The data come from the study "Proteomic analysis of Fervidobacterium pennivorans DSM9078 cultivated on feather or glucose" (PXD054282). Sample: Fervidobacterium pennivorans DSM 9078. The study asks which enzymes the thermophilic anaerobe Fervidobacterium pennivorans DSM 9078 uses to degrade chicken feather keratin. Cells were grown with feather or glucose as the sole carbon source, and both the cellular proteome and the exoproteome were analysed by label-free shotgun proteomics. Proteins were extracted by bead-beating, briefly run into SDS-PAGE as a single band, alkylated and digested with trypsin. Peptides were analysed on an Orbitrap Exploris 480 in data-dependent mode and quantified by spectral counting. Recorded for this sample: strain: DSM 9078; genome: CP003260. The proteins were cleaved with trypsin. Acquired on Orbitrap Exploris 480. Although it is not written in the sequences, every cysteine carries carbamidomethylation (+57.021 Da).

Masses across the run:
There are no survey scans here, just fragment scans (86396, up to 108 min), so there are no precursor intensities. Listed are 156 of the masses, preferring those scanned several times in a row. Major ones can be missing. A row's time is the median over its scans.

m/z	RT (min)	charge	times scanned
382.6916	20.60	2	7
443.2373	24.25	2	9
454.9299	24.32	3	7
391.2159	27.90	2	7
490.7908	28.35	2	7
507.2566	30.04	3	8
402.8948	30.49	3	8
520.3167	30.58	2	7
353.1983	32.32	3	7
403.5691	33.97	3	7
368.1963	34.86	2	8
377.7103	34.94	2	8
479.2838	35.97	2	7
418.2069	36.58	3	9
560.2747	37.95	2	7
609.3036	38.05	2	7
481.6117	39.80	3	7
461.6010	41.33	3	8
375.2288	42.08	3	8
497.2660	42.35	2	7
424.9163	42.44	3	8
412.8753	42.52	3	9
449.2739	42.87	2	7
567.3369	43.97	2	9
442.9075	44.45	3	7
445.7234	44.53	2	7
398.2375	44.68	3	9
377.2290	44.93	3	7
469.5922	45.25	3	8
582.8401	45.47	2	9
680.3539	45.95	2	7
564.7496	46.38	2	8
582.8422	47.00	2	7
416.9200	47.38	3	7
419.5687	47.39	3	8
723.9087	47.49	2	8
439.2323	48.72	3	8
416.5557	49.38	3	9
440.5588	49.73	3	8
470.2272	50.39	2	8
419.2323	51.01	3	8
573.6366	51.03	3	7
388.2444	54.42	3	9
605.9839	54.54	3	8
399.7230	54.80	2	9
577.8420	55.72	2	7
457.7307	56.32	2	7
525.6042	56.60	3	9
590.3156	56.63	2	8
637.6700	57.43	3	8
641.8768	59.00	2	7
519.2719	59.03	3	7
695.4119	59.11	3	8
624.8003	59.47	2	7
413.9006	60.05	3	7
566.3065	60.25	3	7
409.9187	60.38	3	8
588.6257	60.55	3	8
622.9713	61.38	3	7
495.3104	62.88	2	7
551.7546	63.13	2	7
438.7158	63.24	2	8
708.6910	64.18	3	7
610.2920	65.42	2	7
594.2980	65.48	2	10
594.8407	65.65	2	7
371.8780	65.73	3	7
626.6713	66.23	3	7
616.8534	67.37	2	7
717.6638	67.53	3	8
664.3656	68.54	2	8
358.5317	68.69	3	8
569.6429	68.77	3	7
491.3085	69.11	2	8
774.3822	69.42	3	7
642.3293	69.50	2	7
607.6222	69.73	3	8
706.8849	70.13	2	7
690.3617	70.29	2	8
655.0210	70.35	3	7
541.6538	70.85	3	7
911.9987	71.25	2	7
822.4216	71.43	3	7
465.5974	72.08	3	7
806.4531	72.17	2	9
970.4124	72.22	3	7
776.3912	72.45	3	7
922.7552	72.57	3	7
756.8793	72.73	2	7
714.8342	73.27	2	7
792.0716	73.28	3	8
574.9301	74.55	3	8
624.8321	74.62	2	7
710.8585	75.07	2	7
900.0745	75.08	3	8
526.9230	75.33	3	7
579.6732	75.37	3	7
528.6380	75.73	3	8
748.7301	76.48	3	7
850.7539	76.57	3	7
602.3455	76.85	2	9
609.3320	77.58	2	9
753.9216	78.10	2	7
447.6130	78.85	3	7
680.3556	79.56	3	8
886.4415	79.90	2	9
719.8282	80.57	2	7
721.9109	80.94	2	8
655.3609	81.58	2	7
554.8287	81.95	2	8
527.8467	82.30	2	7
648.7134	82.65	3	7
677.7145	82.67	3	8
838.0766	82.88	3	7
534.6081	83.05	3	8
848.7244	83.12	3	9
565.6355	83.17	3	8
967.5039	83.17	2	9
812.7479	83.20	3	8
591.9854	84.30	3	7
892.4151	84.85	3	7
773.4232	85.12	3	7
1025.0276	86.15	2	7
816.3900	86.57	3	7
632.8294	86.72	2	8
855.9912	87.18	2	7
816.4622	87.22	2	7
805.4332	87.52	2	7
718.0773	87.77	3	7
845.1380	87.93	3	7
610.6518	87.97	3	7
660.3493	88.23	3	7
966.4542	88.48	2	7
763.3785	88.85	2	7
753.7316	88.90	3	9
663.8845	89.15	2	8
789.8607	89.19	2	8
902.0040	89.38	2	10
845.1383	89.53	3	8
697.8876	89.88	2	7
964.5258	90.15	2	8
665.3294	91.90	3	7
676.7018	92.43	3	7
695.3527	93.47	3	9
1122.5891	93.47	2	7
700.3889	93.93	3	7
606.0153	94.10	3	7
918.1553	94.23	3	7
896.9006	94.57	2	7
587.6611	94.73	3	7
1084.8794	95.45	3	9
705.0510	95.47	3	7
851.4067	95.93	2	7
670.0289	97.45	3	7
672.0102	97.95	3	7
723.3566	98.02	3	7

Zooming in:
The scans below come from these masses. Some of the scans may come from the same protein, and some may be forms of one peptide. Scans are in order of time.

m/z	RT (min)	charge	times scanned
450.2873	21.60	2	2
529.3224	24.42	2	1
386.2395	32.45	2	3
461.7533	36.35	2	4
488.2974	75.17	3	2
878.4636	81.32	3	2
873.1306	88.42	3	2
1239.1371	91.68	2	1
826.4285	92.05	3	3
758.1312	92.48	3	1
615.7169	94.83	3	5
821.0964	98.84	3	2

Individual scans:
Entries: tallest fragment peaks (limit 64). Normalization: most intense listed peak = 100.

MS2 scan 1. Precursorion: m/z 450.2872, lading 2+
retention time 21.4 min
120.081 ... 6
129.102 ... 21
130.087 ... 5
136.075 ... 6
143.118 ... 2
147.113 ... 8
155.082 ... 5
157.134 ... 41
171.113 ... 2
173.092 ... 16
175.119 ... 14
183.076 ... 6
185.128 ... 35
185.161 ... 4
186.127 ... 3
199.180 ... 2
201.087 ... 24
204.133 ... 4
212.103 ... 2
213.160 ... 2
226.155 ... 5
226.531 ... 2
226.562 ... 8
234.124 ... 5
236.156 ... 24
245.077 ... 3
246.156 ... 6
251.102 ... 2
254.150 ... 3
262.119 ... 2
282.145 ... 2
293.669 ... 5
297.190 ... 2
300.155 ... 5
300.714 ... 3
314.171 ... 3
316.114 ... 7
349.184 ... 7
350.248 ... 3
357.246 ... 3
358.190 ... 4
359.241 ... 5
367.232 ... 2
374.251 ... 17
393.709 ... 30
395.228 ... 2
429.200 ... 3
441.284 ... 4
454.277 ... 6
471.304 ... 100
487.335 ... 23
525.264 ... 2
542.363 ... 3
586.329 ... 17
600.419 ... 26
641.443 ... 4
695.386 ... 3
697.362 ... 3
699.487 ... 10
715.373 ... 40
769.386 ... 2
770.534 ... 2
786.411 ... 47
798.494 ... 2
Possible peptides:
  EAVLIARK, 99%
Peak labels:
129.102 → y1-H2O
130.087 → y1-NH3
147.113 → y1
173.092 → a2
183.076 → b2-H2O
201.087 → b2
282.145 → b3-H2O
300.155 → b3
300.714 → y5++
350.248 → y6++
374.251 → y3
395.228 → b4-H2O
441.284 → p-H2O++
487.335 → y4
600.419 → y5
699.487 → y6

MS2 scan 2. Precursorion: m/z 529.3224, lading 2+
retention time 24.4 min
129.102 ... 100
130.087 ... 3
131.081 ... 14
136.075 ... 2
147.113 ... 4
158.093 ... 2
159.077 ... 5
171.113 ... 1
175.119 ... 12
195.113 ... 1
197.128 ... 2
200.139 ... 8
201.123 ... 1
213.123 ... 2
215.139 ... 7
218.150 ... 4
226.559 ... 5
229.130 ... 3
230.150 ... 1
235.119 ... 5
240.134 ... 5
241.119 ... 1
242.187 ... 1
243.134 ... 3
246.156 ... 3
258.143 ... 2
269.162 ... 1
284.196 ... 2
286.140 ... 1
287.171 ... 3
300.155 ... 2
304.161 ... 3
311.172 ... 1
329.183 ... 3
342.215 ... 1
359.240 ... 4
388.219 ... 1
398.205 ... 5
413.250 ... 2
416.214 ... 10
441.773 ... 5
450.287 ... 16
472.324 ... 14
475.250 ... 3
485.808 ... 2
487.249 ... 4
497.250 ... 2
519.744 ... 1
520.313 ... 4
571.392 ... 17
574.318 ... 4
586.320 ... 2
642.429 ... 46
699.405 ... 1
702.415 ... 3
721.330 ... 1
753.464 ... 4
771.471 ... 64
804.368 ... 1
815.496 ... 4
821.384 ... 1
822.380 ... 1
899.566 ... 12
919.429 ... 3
Possible peptides:
  SAKEAVLIAR, 99%
Peak labels:
131.081 → a2
158.093 → y1-NH3
159.077 → b2
171.113 → internal AV
175.119 → y1
200.139 → internal AK
229.130 → y2-NH3
230.150 → internal KE-CO
240.134 → internal KE-H2O
246.156 → y2
258.143 → internal KE
269.162 → b3-H2O
284.196 → internal AVL
287.171 → b3
300.155 → internal EAV
311.172 → internal AKE-H2O
329.183 → internal AKE
342.215 → y3-NH3
359.240 → y3
388.219 → a4
398.205 → b4-H2O
416.214 → b4
441.773 → y8-NH3++
450.287 → y8++
472.324 → y4
485.808 → y9++
487.249 → b5
520.313 → p-H2O++
571.392 → y5
586.320 → b6
642.429 → y6
699.405 → b7
753.464 → y7-H2O
771.471 → y7
899.566 → y8

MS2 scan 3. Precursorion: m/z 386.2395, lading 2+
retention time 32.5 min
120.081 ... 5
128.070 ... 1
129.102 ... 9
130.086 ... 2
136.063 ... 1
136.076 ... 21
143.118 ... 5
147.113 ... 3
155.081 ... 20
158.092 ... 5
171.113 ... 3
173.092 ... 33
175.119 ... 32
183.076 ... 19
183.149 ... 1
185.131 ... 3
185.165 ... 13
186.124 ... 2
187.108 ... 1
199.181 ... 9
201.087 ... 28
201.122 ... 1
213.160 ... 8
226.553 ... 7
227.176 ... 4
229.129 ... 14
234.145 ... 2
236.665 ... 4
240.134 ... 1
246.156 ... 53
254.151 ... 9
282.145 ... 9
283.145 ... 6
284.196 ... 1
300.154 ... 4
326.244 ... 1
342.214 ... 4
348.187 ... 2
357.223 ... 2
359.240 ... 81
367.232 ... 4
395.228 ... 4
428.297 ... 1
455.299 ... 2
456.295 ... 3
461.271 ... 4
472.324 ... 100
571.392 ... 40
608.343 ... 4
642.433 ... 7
Against scan 1, the neutral mass is about 128.10 Da lighter. Recurring here: that scan's b2 and b3. Moved by the same mass, divided by the ion's charge: scan 1's y3 to 246.156 (y2 here), y4 to 359.240 (y3 here), y5 to 472.324 (y4 here), y5++ to 236.665 (y4++ here), y6 to 571.392 (y5 here).
Possible peptides:
  EAVLIAR, 99%
Peak labels:
143.118 → internal AV-CO
158.092 → y1-NH3
171.113 → internal AV
173.092 → a2
175.119 → y1
183.076 → b2-H2O
185.165 → internal VL-CO
199.181 → internal LI-CO
201.087 → b2
213.160 → internal VL
227.176 → internal LI
229.129 → y2-NH3
236.665 → y4++
246.156 → y2
282.145 → b3-H2O
284.196 → internal AVL
300.154 → b3
326.244 → internal VLI
342.214 → y3-NH3
359.240 → y3
395.228 → b4-H2O
455.299 → y4-NH3
472.324 → y4
571.392 → y5
642.433 → y6

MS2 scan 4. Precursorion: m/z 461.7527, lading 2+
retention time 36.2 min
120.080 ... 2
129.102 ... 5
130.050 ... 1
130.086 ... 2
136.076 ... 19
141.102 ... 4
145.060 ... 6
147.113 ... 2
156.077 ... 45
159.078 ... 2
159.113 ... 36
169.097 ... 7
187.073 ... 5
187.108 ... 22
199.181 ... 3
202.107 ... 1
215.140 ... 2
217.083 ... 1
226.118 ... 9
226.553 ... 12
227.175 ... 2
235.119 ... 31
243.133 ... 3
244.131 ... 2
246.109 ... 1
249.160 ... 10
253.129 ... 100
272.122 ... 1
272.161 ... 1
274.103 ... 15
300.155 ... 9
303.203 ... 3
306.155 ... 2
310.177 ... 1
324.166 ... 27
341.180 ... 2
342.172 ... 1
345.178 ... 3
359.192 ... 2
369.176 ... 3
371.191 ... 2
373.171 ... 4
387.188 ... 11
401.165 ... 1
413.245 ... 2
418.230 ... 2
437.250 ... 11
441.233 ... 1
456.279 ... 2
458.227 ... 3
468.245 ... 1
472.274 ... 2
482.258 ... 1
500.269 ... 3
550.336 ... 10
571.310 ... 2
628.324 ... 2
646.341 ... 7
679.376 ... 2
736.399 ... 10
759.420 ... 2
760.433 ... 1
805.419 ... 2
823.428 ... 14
Possible peptides:
  VSGELIAPH, 99%
Peak labels:
145.060 → internal SG
156.077 → y1
159.078 → internal GE-CO
159.113 → a2
169.097 → b2-H2O
187.073 → internal GE
187.108 → b2
199.181 → internal LI-CO
215.140 → internal EL-CO
226.118 → b3-H2O
227.175 → internal LI
235.119 → y2-H2O
243.133 → internal EL
244.131 → b3
253.129 → y2
274.103 → internal SGE
300.155 → internal GEL
306.155 → y3-H2O
324.166 → y3
345.178 → a4
373.171 → b4
387.188 → internal SGEL
437.250 → y4
468.245 → b5-H2O
550.336 → y5
679.376 → y6
736.399 → y7
805.419 → y8-H2O
823.428 → y8

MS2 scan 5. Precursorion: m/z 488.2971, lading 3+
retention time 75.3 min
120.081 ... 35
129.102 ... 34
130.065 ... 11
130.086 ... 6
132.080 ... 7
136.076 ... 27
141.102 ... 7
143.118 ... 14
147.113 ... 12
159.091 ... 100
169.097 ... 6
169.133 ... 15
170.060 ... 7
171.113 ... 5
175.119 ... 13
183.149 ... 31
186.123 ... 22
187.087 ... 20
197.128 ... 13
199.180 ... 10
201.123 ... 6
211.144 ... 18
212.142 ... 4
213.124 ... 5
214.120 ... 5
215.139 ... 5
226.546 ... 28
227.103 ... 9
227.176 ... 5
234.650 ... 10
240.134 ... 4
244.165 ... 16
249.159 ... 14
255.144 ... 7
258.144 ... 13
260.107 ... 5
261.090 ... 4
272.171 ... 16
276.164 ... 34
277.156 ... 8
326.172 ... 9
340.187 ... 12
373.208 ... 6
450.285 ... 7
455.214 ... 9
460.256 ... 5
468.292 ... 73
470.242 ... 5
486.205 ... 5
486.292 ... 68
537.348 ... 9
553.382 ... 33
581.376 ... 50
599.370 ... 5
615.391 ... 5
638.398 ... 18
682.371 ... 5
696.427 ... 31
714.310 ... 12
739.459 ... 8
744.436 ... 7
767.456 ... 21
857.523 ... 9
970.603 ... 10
Possible peptides:
  RPITIWPIPIEK, 99%
Peak labels:
129.102 → y1-H2O
130.086 → y1-NH3
147.113 → y1
159.091 → imm(W)
175.119 → b3-H2O++
234.650 → b4++
258.144 → y2-H2O
340.187 → internal PIE
450.285 → b4-H2O
468.292 → b4
486.292 → y4
553.382 → a5
581.376 → b5
599.370 → y5
696.427 → y6
739.459 → a6
767.456 → b6

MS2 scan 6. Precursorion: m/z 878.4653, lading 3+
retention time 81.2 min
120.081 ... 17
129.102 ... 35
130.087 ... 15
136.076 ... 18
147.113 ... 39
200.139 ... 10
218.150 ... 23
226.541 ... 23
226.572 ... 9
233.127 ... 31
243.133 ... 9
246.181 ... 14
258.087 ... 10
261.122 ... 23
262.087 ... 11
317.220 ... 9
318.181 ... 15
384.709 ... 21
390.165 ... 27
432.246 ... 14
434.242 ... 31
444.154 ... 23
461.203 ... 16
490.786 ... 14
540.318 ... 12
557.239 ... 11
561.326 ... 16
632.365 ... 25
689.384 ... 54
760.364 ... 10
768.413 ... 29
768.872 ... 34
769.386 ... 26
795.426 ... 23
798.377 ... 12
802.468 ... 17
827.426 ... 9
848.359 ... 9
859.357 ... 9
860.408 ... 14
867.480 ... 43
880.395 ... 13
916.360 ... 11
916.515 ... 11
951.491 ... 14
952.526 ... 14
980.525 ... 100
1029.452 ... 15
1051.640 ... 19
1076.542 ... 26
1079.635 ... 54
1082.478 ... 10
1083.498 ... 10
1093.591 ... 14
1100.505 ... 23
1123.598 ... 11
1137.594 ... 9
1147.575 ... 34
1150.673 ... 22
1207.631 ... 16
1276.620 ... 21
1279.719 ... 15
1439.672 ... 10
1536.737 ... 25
Possible peptides:
  RLANAQNVLVAEM(+15.99)NLGQYASEVVK, 99%
Peak labels:
129.102 → y1-H2O
130.087 → y1-NH3
136.076 → imm(Y)
147.113 → y1
246.181 → y2
384.709 → b7++
434.242 → b8++
490.786 → b9++
540.318 → b10++
561.326 → y5
632.365 → y6
768.413 → b7
768.872 → y14-H2O++
795.426 → y7
867.480 → b8
1051.640 → a10
1079.635 → b10
1093.591 → y10
1150.673 → b11
1207.631 → y11
1279.719 → b12
1536.737 → y14-H2O

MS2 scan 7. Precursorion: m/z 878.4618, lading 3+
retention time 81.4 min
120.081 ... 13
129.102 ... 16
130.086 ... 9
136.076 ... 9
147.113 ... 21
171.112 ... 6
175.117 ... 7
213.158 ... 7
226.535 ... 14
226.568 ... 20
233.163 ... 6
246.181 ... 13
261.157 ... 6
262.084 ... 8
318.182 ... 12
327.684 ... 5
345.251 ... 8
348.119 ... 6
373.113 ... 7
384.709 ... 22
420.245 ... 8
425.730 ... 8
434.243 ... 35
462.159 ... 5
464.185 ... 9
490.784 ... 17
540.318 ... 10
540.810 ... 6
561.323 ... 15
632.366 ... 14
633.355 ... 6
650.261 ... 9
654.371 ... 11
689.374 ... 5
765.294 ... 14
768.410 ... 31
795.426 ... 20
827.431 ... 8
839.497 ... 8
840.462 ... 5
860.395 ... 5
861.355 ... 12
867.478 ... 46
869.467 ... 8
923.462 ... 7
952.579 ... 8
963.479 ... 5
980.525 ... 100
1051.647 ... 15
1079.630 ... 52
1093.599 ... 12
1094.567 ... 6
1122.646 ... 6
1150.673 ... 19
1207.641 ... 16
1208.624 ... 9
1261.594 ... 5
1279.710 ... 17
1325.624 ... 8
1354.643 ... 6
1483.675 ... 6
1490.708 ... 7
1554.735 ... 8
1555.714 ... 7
Same precursor as scan 6 and at about the same time. Recurring here: that scan's b12, y1, y2, y5, y6, y7, y10 and y11.
Possible peptides:
  RLANAQNVLVAEM(+15.99)NLGQYASEVVK, 99%
Peak labels:
129.102 → y1-H2O
130.086 → y1-NH3
136.076 → imm(Y)
147.113 → y1
171.112 → internal VA
213.158 → internal VL
246.181 → y2
262.084 → internal M(+15.99)N
327.684 → b6++
345.251 → y3
348.119 → internal AEM(+15.99)
384.709 → b7++
425.730 → b8-NH3++
434.243 → b8++
490.784 → b9++
540.318 → b10++
561.323 → y5
632.366 → y6
654.371 → b6
768.410 → b7
795.426 → y7
827.431 → b15++
867.478 → b8
963.479 → y9-NH3
1079.630 → b10
1093.599 → y10
1150.673 → b11
1207.641 → y11
1279.710 → b12
1354.643 → y12
1554.735 → y14

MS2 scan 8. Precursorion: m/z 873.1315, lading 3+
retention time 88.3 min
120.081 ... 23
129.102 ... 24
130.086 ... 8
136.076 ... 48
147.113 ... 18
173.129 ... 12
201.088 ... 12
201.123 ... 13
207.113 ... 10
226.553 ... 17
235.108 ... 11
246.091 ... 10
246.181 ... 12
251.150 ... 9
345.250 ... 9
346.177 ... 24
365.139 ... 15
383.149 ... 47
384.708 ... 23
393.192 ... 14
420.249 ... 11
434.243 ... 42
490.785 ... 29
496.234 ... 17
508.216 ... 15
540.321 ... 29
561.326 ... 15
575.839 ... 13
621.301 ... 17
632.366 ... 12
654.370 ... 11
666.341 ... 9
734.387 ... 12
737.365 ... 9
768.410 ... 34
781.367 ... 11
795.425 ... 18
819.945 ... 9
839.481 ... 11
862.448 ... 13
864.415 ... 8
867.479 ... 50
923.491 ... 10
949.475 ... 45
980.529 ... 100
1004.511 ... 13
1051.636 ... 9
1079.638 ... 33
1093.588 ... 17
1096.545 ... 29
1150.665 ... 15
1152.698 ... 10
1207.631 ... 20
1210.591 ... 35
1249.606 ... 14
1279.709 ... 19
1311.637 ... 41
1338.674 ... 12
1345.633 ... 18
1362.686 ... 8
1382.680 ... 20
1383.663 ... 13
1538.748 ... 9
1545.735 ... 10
Against scan 7, the neutral mass is about 15.99 Da lighter. The peaks in common include scan 7's y1, y2, y3, y5, y6, y7, y10 and y11. Shifted by that mass: that scan's y12 to 1338.674, y14 to 1538.748.
Possible peptides:
  RLANAQNVLVAEMNLGQYASEVVK, 99%
Peak labels:
129.102 → y1-H2O
130.086 → y1-NH3
136.076 → imm(Y)
147.113 → y1
173.129 → y3++
201.088 → internal AE
207.113 → internal YA-CO
235.108 → internal YA
246.091 → internal MN
246.181 → y2
345.250 → y3
384.708 → b7++
434.243 → b8++
490.785 → b9++
540.321 → b10++
561.326 → y5
575.839 → b11++
632.366 → y6
654.370 → b6
768.410 → b7
795.425 → y7
839.481 → a8
867.479 → b8
923.491 → y8
1051.636 → a10
1079.638 → b10
1093.588 → y10
1150.665 → b11
1207.631 → y11
1279.709 → b12
1338.674 → y12
1538.748 → y14
Looks chimeric with: VTYATNFSQILDMSR (2+, m/z 873.43): b2 201.123, y3 393.192, y4 508.216, y5 621.301, y6 734.387, y7 862.448, y8 949.475, y9 1096.545, y10 1210.591, y11 1311.637, y12 1382.680, y13 1545.735

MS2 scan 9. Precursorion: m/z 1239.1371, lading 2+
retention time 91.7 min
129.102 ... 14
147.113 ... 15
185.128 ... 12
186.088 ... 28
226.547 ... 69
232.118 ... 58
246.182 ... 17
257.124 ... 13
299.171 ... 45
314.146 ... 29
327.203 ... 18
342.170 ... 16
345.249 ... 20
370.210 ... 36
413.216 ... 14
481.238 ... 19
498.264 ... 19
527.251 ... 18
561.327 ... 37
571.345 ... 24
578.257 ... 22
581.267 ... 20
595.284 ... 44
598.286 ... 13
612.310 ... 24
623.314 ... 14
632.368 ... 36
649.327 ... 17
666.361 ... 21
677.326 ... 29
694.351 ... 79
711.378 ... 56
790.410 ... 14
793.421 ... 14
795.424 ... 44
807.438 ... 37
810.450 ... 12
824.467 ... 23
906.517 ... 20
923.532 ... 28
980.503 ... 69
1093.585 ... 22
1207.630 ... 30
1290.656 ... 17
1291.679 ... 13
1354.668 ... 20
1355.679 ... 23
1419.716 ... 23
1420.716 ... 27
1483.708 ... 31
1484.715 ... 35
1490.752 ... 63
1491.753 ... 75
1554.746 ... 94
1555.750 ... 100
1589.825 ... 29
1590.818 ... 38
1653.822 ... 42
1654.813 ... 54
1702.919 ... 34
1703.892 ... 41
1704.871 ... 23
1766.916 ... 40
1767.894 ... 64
Compared with scan 7, the neutral mass is about 156.10 Da lighter. The peaks in common include that scan's y3, y5, y6, y7, y10, y11, y12 and y14. Shifted by that mass: that scan's b6 to 498.264 (b5 here), b7 to 612.310 (b6 here), b8 to 711.378 (b7 here), b10 to 923.532 (b9 here).
Possible peptides:
  LANAQNVLVAEM(+15.99)NLGQYASEVVK, 99%
Peak labels:
129.102 → y1-H2O
147.113 → y1
185.128 → b2
186.088 → internal AN
246.182 → y2
257.124 → internal ANA
299.171 → b3
314.146 → internal NAQ
327.203 → internal NVL
345.249 → y3
370.210 → b4
413.216 → internal AQNV
481.238 → b5-NH3
498.264 → b5
561.327 → y5
595.284 → b6-NH3
612.310 → b6
632.368 → y6
694.351 → b7-NH3
711.378 → b7
795.424 → y7
807.438 → b8-NH3
824.467 → b8
923.532 → b9
980.503 → y9
1093.585 → y10
1207.630 → y11
1354.668 → y12
1355.679 → y12 isotope
1419.716 → y13-CH4SO
1420.716 → y13-CH4SO isotope
1483.708 → y13
1484.715 → y13 isotope
1490.752 → y14-CH4SO
1491.753 → y14-CH4SO isotope
1554.746 → y14
1555.750 → y14 isotope
1589.825 → y15-CH4SO
1590.818 → y15-CH4SO isotope
1653.822 → y15
1654.813 → y15 isotope
1766.916 → y16

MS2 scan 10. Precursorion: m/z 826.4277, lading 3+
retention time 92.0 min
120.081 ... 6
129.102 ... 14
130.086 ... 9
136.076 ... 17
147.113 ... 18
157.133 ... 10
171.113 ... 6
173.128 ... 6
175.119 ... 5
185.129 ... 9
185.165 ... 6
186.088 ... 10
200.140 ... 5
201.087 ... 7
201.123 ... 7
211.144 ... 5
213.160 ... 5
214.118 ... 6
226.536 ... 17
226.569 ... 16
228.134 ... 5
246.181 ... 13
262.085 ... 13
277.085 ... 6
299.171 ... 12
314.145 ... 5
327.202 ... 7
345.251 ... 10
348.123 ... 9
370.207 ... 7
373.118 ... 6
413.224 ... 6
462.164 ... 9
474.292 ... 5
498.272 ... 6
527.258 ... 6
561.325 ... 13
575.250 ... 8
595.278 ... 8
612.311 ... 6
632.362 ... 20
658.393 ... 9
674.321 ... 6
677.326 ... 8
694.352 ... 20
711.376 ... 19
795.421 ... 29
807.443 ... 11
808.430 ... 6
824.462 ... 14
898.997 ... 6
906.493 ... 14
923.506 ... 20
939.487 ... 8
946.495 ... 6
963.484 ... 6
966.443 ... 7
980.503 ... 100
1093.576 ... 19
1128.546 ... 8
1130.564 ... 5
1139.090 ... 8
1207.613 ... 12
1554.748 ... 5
Same neutral mass as scan 9, at another charge and at about the same time. Recurring here: that scan's y2, y3, y5, y6, y7, y9, y10 and y14.
Possible peptides:
  LANAQNVLVAEM(+15.99)NLGQYASEVVK, 99%
Peak labels:
129.102 → y1-H2O
130.086 → y1-NH3
136.076 → imm(Y)
147.113 → y1
157.133 → a2
171.113 → internal VA
173.128 → y3++
185.129 → b2
185.165 → internal VL-CO
186.088 → internal AN
200.140 → internal NL-CO
201.087 → internal AE
213.160 → internal VL
214.118 → internal NV
228.134 → internal NL
246.181 → y2
262.085 → internal M(+15.99)N
277.085 → internal EM(+15.99)
299.171 → b3
314.145 → internal NAQ
327.202 → internal NVL
345.251 → y3
348.123 → internal AEM(+15.99)
370.207 → b4
462.164 → internal AEM(+15.99)N
474.292 → y4
498.272 → b5
561.325 → y5
595.278 → b6-NH3
612.311 → b6
632.362 → y6
694.352 → b7-NH3
711.376 → b7
795.421 → y7
807.443 → b8-NH3
824.462 → b8
906.493 → b9-NH3
963.484 → y9-NH3
980.503 → y9
1093.576 → y10
1554.748 → y14

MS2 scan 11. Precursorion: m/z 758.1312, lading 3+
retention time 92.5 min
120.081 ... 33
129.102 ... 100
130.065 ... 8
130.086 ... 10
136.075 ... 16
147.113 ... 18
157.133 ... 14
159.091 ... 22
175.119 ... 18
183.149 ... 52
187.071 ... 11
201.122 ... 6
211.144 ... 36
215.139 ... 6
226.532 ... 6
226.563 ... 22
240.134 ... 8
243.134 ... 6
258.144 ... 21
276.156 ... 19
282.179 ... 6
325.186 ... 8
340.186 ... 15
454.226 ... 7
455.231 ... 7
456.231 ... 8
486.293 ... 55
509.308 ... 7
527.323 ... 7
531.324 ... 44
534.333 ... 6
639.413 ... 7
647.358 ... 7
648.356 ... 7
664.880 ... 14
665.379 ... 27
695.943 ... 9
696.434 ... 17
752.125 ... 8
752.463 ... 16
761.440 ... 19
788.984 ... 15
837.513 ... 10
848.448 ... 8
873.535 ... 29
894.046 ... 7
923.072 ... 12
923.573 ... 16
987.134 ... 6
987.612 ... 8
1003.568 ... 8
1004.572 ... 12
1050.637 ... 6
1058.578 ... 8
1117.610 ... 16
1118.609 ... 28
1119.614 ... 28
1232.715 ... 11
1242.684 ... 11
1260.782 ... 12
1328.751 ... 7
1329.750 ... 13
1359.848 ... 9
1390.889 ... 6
Compared with scan 5, the neutral mass is about 809.50 Da heavier. The peaks in common include that scan's y1, y4 and y6. Shifted by that mass, divided by the ion's charge: scan 5's b4++ to 639.413 (b12++ here), b5 to 1390.889 (b13 here).
Possible peptides:
  EGIKVGLLRPITIWPIPIEK, 99%
Peak labels:
129.102 → y1-H2O
130.086 → y1-NH3
147.113 → y1
159.091 → imm(W)
187.071 → b2
258.144 → y2-H2O
276.156 → y2
340.186 → internal PIE
486.293 → y4
509.308 → b5-H2O
527.323 → b5
639.413 → b12++
695.943 → b13++
696.434 → y6
752.125 → p-H2O+++
752.463 → p-NH3+++
788.984 → b14++
837.513 → b15++
873.535 → y15++
894.046 → b16++
923.072 → y16++
923.573 → y16++ isotope
987.134 → y17++
1260.782 → b12-NH3
1390.889 → b13

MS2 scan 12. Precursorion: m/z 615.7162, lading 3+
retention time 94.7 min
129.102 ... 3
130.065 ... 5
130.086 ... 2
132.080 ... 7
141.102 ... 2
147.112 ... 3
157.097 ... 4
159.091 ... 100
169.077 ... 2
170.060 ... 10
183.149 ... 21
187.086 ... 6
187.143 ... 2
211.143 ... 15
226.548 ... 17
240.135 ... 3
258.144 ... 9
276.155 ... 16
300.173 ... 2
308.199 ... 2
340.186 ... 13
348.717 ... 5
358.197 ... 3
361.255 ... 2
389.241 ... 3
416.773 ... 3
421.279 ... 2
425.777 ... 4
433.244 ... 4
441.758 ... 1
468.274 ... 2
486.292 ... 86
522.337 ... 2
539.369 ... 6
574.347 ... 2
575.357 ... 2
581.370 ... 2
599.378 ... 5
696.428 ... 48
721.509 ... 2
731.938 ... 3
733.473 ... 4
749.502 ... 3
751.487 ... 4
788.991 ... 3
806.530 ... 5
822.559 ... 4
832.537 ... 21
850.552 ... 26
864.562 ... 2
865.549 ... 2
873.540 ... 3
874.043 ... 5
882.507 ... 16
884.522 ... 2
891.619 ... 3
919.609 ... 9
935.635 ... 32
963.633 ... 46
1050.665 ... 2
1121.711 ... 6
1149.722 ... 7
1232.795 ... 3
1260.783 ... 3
Against scan 5, this peptide measures about 382.26 Da heavier. Shared peaks include that scan's y1, y4, y5 and y6. Shifted by that mass, divided by the ion's charge: that scan's b4 to 850.552 (b8 here), b4++ to 425.777 (b8++ here), b5 to 963.633 (b9 here), b6 to 1149.722 (b10 here).
Possible peptides:
  VGLLRPITIWPIPIEK, 99%
Peak labels:
129.102 → a2
130.086 → y1-NH3
147.112 → y1
157.097 → b2
159.091 → imm(W)
183.149 → internal PI-CO
211.143 → internal PI
258.144 → y2-H2O
276.155 → y2
300.173 → internal IW
308.199 → internal PIP
340.186 → internal PIE
348.717 → y6++
389.241 → y3
416.773 → b8-H2O++
421.279 → internal PIPI
425.777 → b8++
433.244 → y7-NH3++
441.758 → y7++
468.274 → y4-H2O
486.292 → y4
522.337 → b5-NH3
539.369 → b5
575.357 → b10++
581.370 → y5-H2O
599.378 → y5
696.428 → y6
721.509 → a7
731.938 → y12++
749.502 → b7
822.559 → a8
832.537 → b8-H2O
850.552 → b8
873.540 → y15++
874.043 → y15++ isotope
882.507 → y7
935.635 → a9
963.633 → b9
1121.711 → a10
1149.722 → b10

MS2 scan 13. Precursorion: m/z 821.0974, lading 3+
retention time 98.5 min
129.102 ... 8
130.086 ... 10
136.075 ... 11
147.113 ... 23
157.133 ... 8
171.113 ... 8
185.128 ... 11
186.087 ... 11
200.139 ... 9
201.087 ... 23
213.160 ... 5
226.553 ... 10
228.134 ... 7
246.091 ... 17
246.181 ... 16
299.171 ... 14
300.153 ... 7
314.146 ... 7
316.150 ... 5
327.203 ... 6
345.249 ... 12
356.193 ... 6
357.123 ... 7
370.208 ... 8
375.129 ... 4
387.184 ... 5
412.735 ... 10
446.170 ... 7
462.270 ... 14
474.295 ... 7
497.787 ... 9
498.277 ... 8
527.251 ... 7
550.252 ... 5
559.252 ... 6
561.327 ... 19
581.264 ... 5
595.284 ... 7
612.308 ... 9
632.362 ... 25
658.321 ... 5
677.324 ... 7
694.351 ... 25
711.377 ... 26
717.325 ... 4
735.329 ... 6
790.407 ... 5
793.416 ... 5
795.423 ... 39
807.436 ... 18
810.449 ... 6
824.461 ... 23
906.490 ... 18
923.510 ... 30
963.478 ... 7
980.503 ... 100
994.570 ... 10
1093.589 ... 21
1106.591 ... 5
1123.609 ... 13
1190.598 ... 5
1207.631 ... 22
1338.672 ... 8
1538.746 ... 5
Compared with scan 9, this peptide measures about 15.99 Da lighter. The peaks in common include that scan's y2, y3, y5, y6, y7, y9, y10 and y11. Moved by the same mass: that scan's y12 to 1338.672, y14 to 1538.746.
Possible peptides:
  LANAQNVLVAEMNLGQYASEVVK, 99%
Peak labels:
129.102 → y1-H2O
130.086 → y1-NH3
136.075 → imm(Y)
147.113 → y1
157.133 → a2
171.113 → internal VA
185.128 → b2
186.087 → internal AN
200.139 → internal NL-CO
201.087 → internal AE
213.160 → internal VL
228.134 → internal NL
246.091 → internal MN
246.181 → y2
299.171 → b3
300.153 → internal VAE
314.146 → internal NAQ
316.150 → internal SEV
327.203 → internal NVL
345.249 → y3
370.208 → b4
387.184 → internal ASEV
446.170 → internal AEMN
474.295 → y4
561.327 → y5
595.284 → b6-NH3
612.308 → b6
632.362 → y6
694.351 → b7-NH3
711.377 → b7
795.423 → y7
807.436 → b8-NH3
824.461 → b8
963.478 → y9-NH3
980.503 → y9
994.570 → b10
1093.589 → y10
1106.591 → b11-NH3
1123.609 → b11
1190.598 → y11-NH3
1207.631 → y11
1338.672 → y12
1538.746 → y14

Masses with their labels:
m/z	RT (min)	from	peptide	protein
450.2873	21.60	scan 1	EAVLIARK	2-oxoacid:ferredoxin oxidoreductase, alpha subunit (H9UDU7)
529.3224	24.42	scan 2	SAKEAVLIAR	2-oxoacid:ferredoxin oxidoreductase, alpha subunit (H9UDU7)
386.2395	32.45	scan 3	EAVLIAR	2-oxoacid:ferredoxin oxidoreductase, alpha subunit (H9UDU7)
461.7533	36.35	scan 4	VSGELIAPH	2-oxoacid:ferredoxin oxidoreductase, alpha subunit (H9UDU7)
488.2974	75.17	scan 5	RPITIWPIPIEK	2-oxoacid:ferredoxin oxidoreductase, alpha subunit (H9UDU7)
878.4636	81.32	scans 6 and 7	RLANAQNVLVAEM(+15.99)NLGQYASEVVK	2-oxoacid:ferredoxin oxidoreductase, alpha subunit (H9UDU7)
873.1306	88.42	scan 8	RLANAQNVLVAEMNLGQYASEVVK	2-oxoacid:ferredoxin oxidoreductase, alpha subunit (H9UDU7)
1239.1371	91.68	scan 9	LANAQNVLVAEM(+15.99)NLGQYASEVVK	2-oxoacid:ferredoxin oxidoreductase, alpha subunit (H9UDU7)
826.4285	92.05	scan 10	LANAQNVLVAEM(+15.99)NLGQYASEVVK	2-oxoacid:ferredoxin oxidoreductase, alpha subunit (H9UDU7)
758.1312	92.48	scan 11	EGIKVGLLRPITIWPIPIEK	2-oxoacid:ferredoxin oxidoreductase, alpha subunit (H9UDU7)
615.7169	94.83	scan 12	VGLLRPITIWPIPIEK	2-oxoacid:ferredoxin oxidoreductase, alpha subunit (H9UDU7)
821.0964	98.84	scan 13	LANAQNVLVAEMNLGQYASEVVK	2-oxoacid:ferredoxin oxidoreductase, alpha subunit (H9UDU7)

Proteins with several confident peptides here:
- Scans 1, 2, 3, 4, 5, 6, 7, 8, 9, 10, 11, 12 and 13: 9 peptides of 2-oxoacid:ferredoxin oxidoreductase, alpha subunit (Ferpe_1631, H9UDU7). These scans cover residues 294-324, 328-351 and 365-373 of its 389 residues.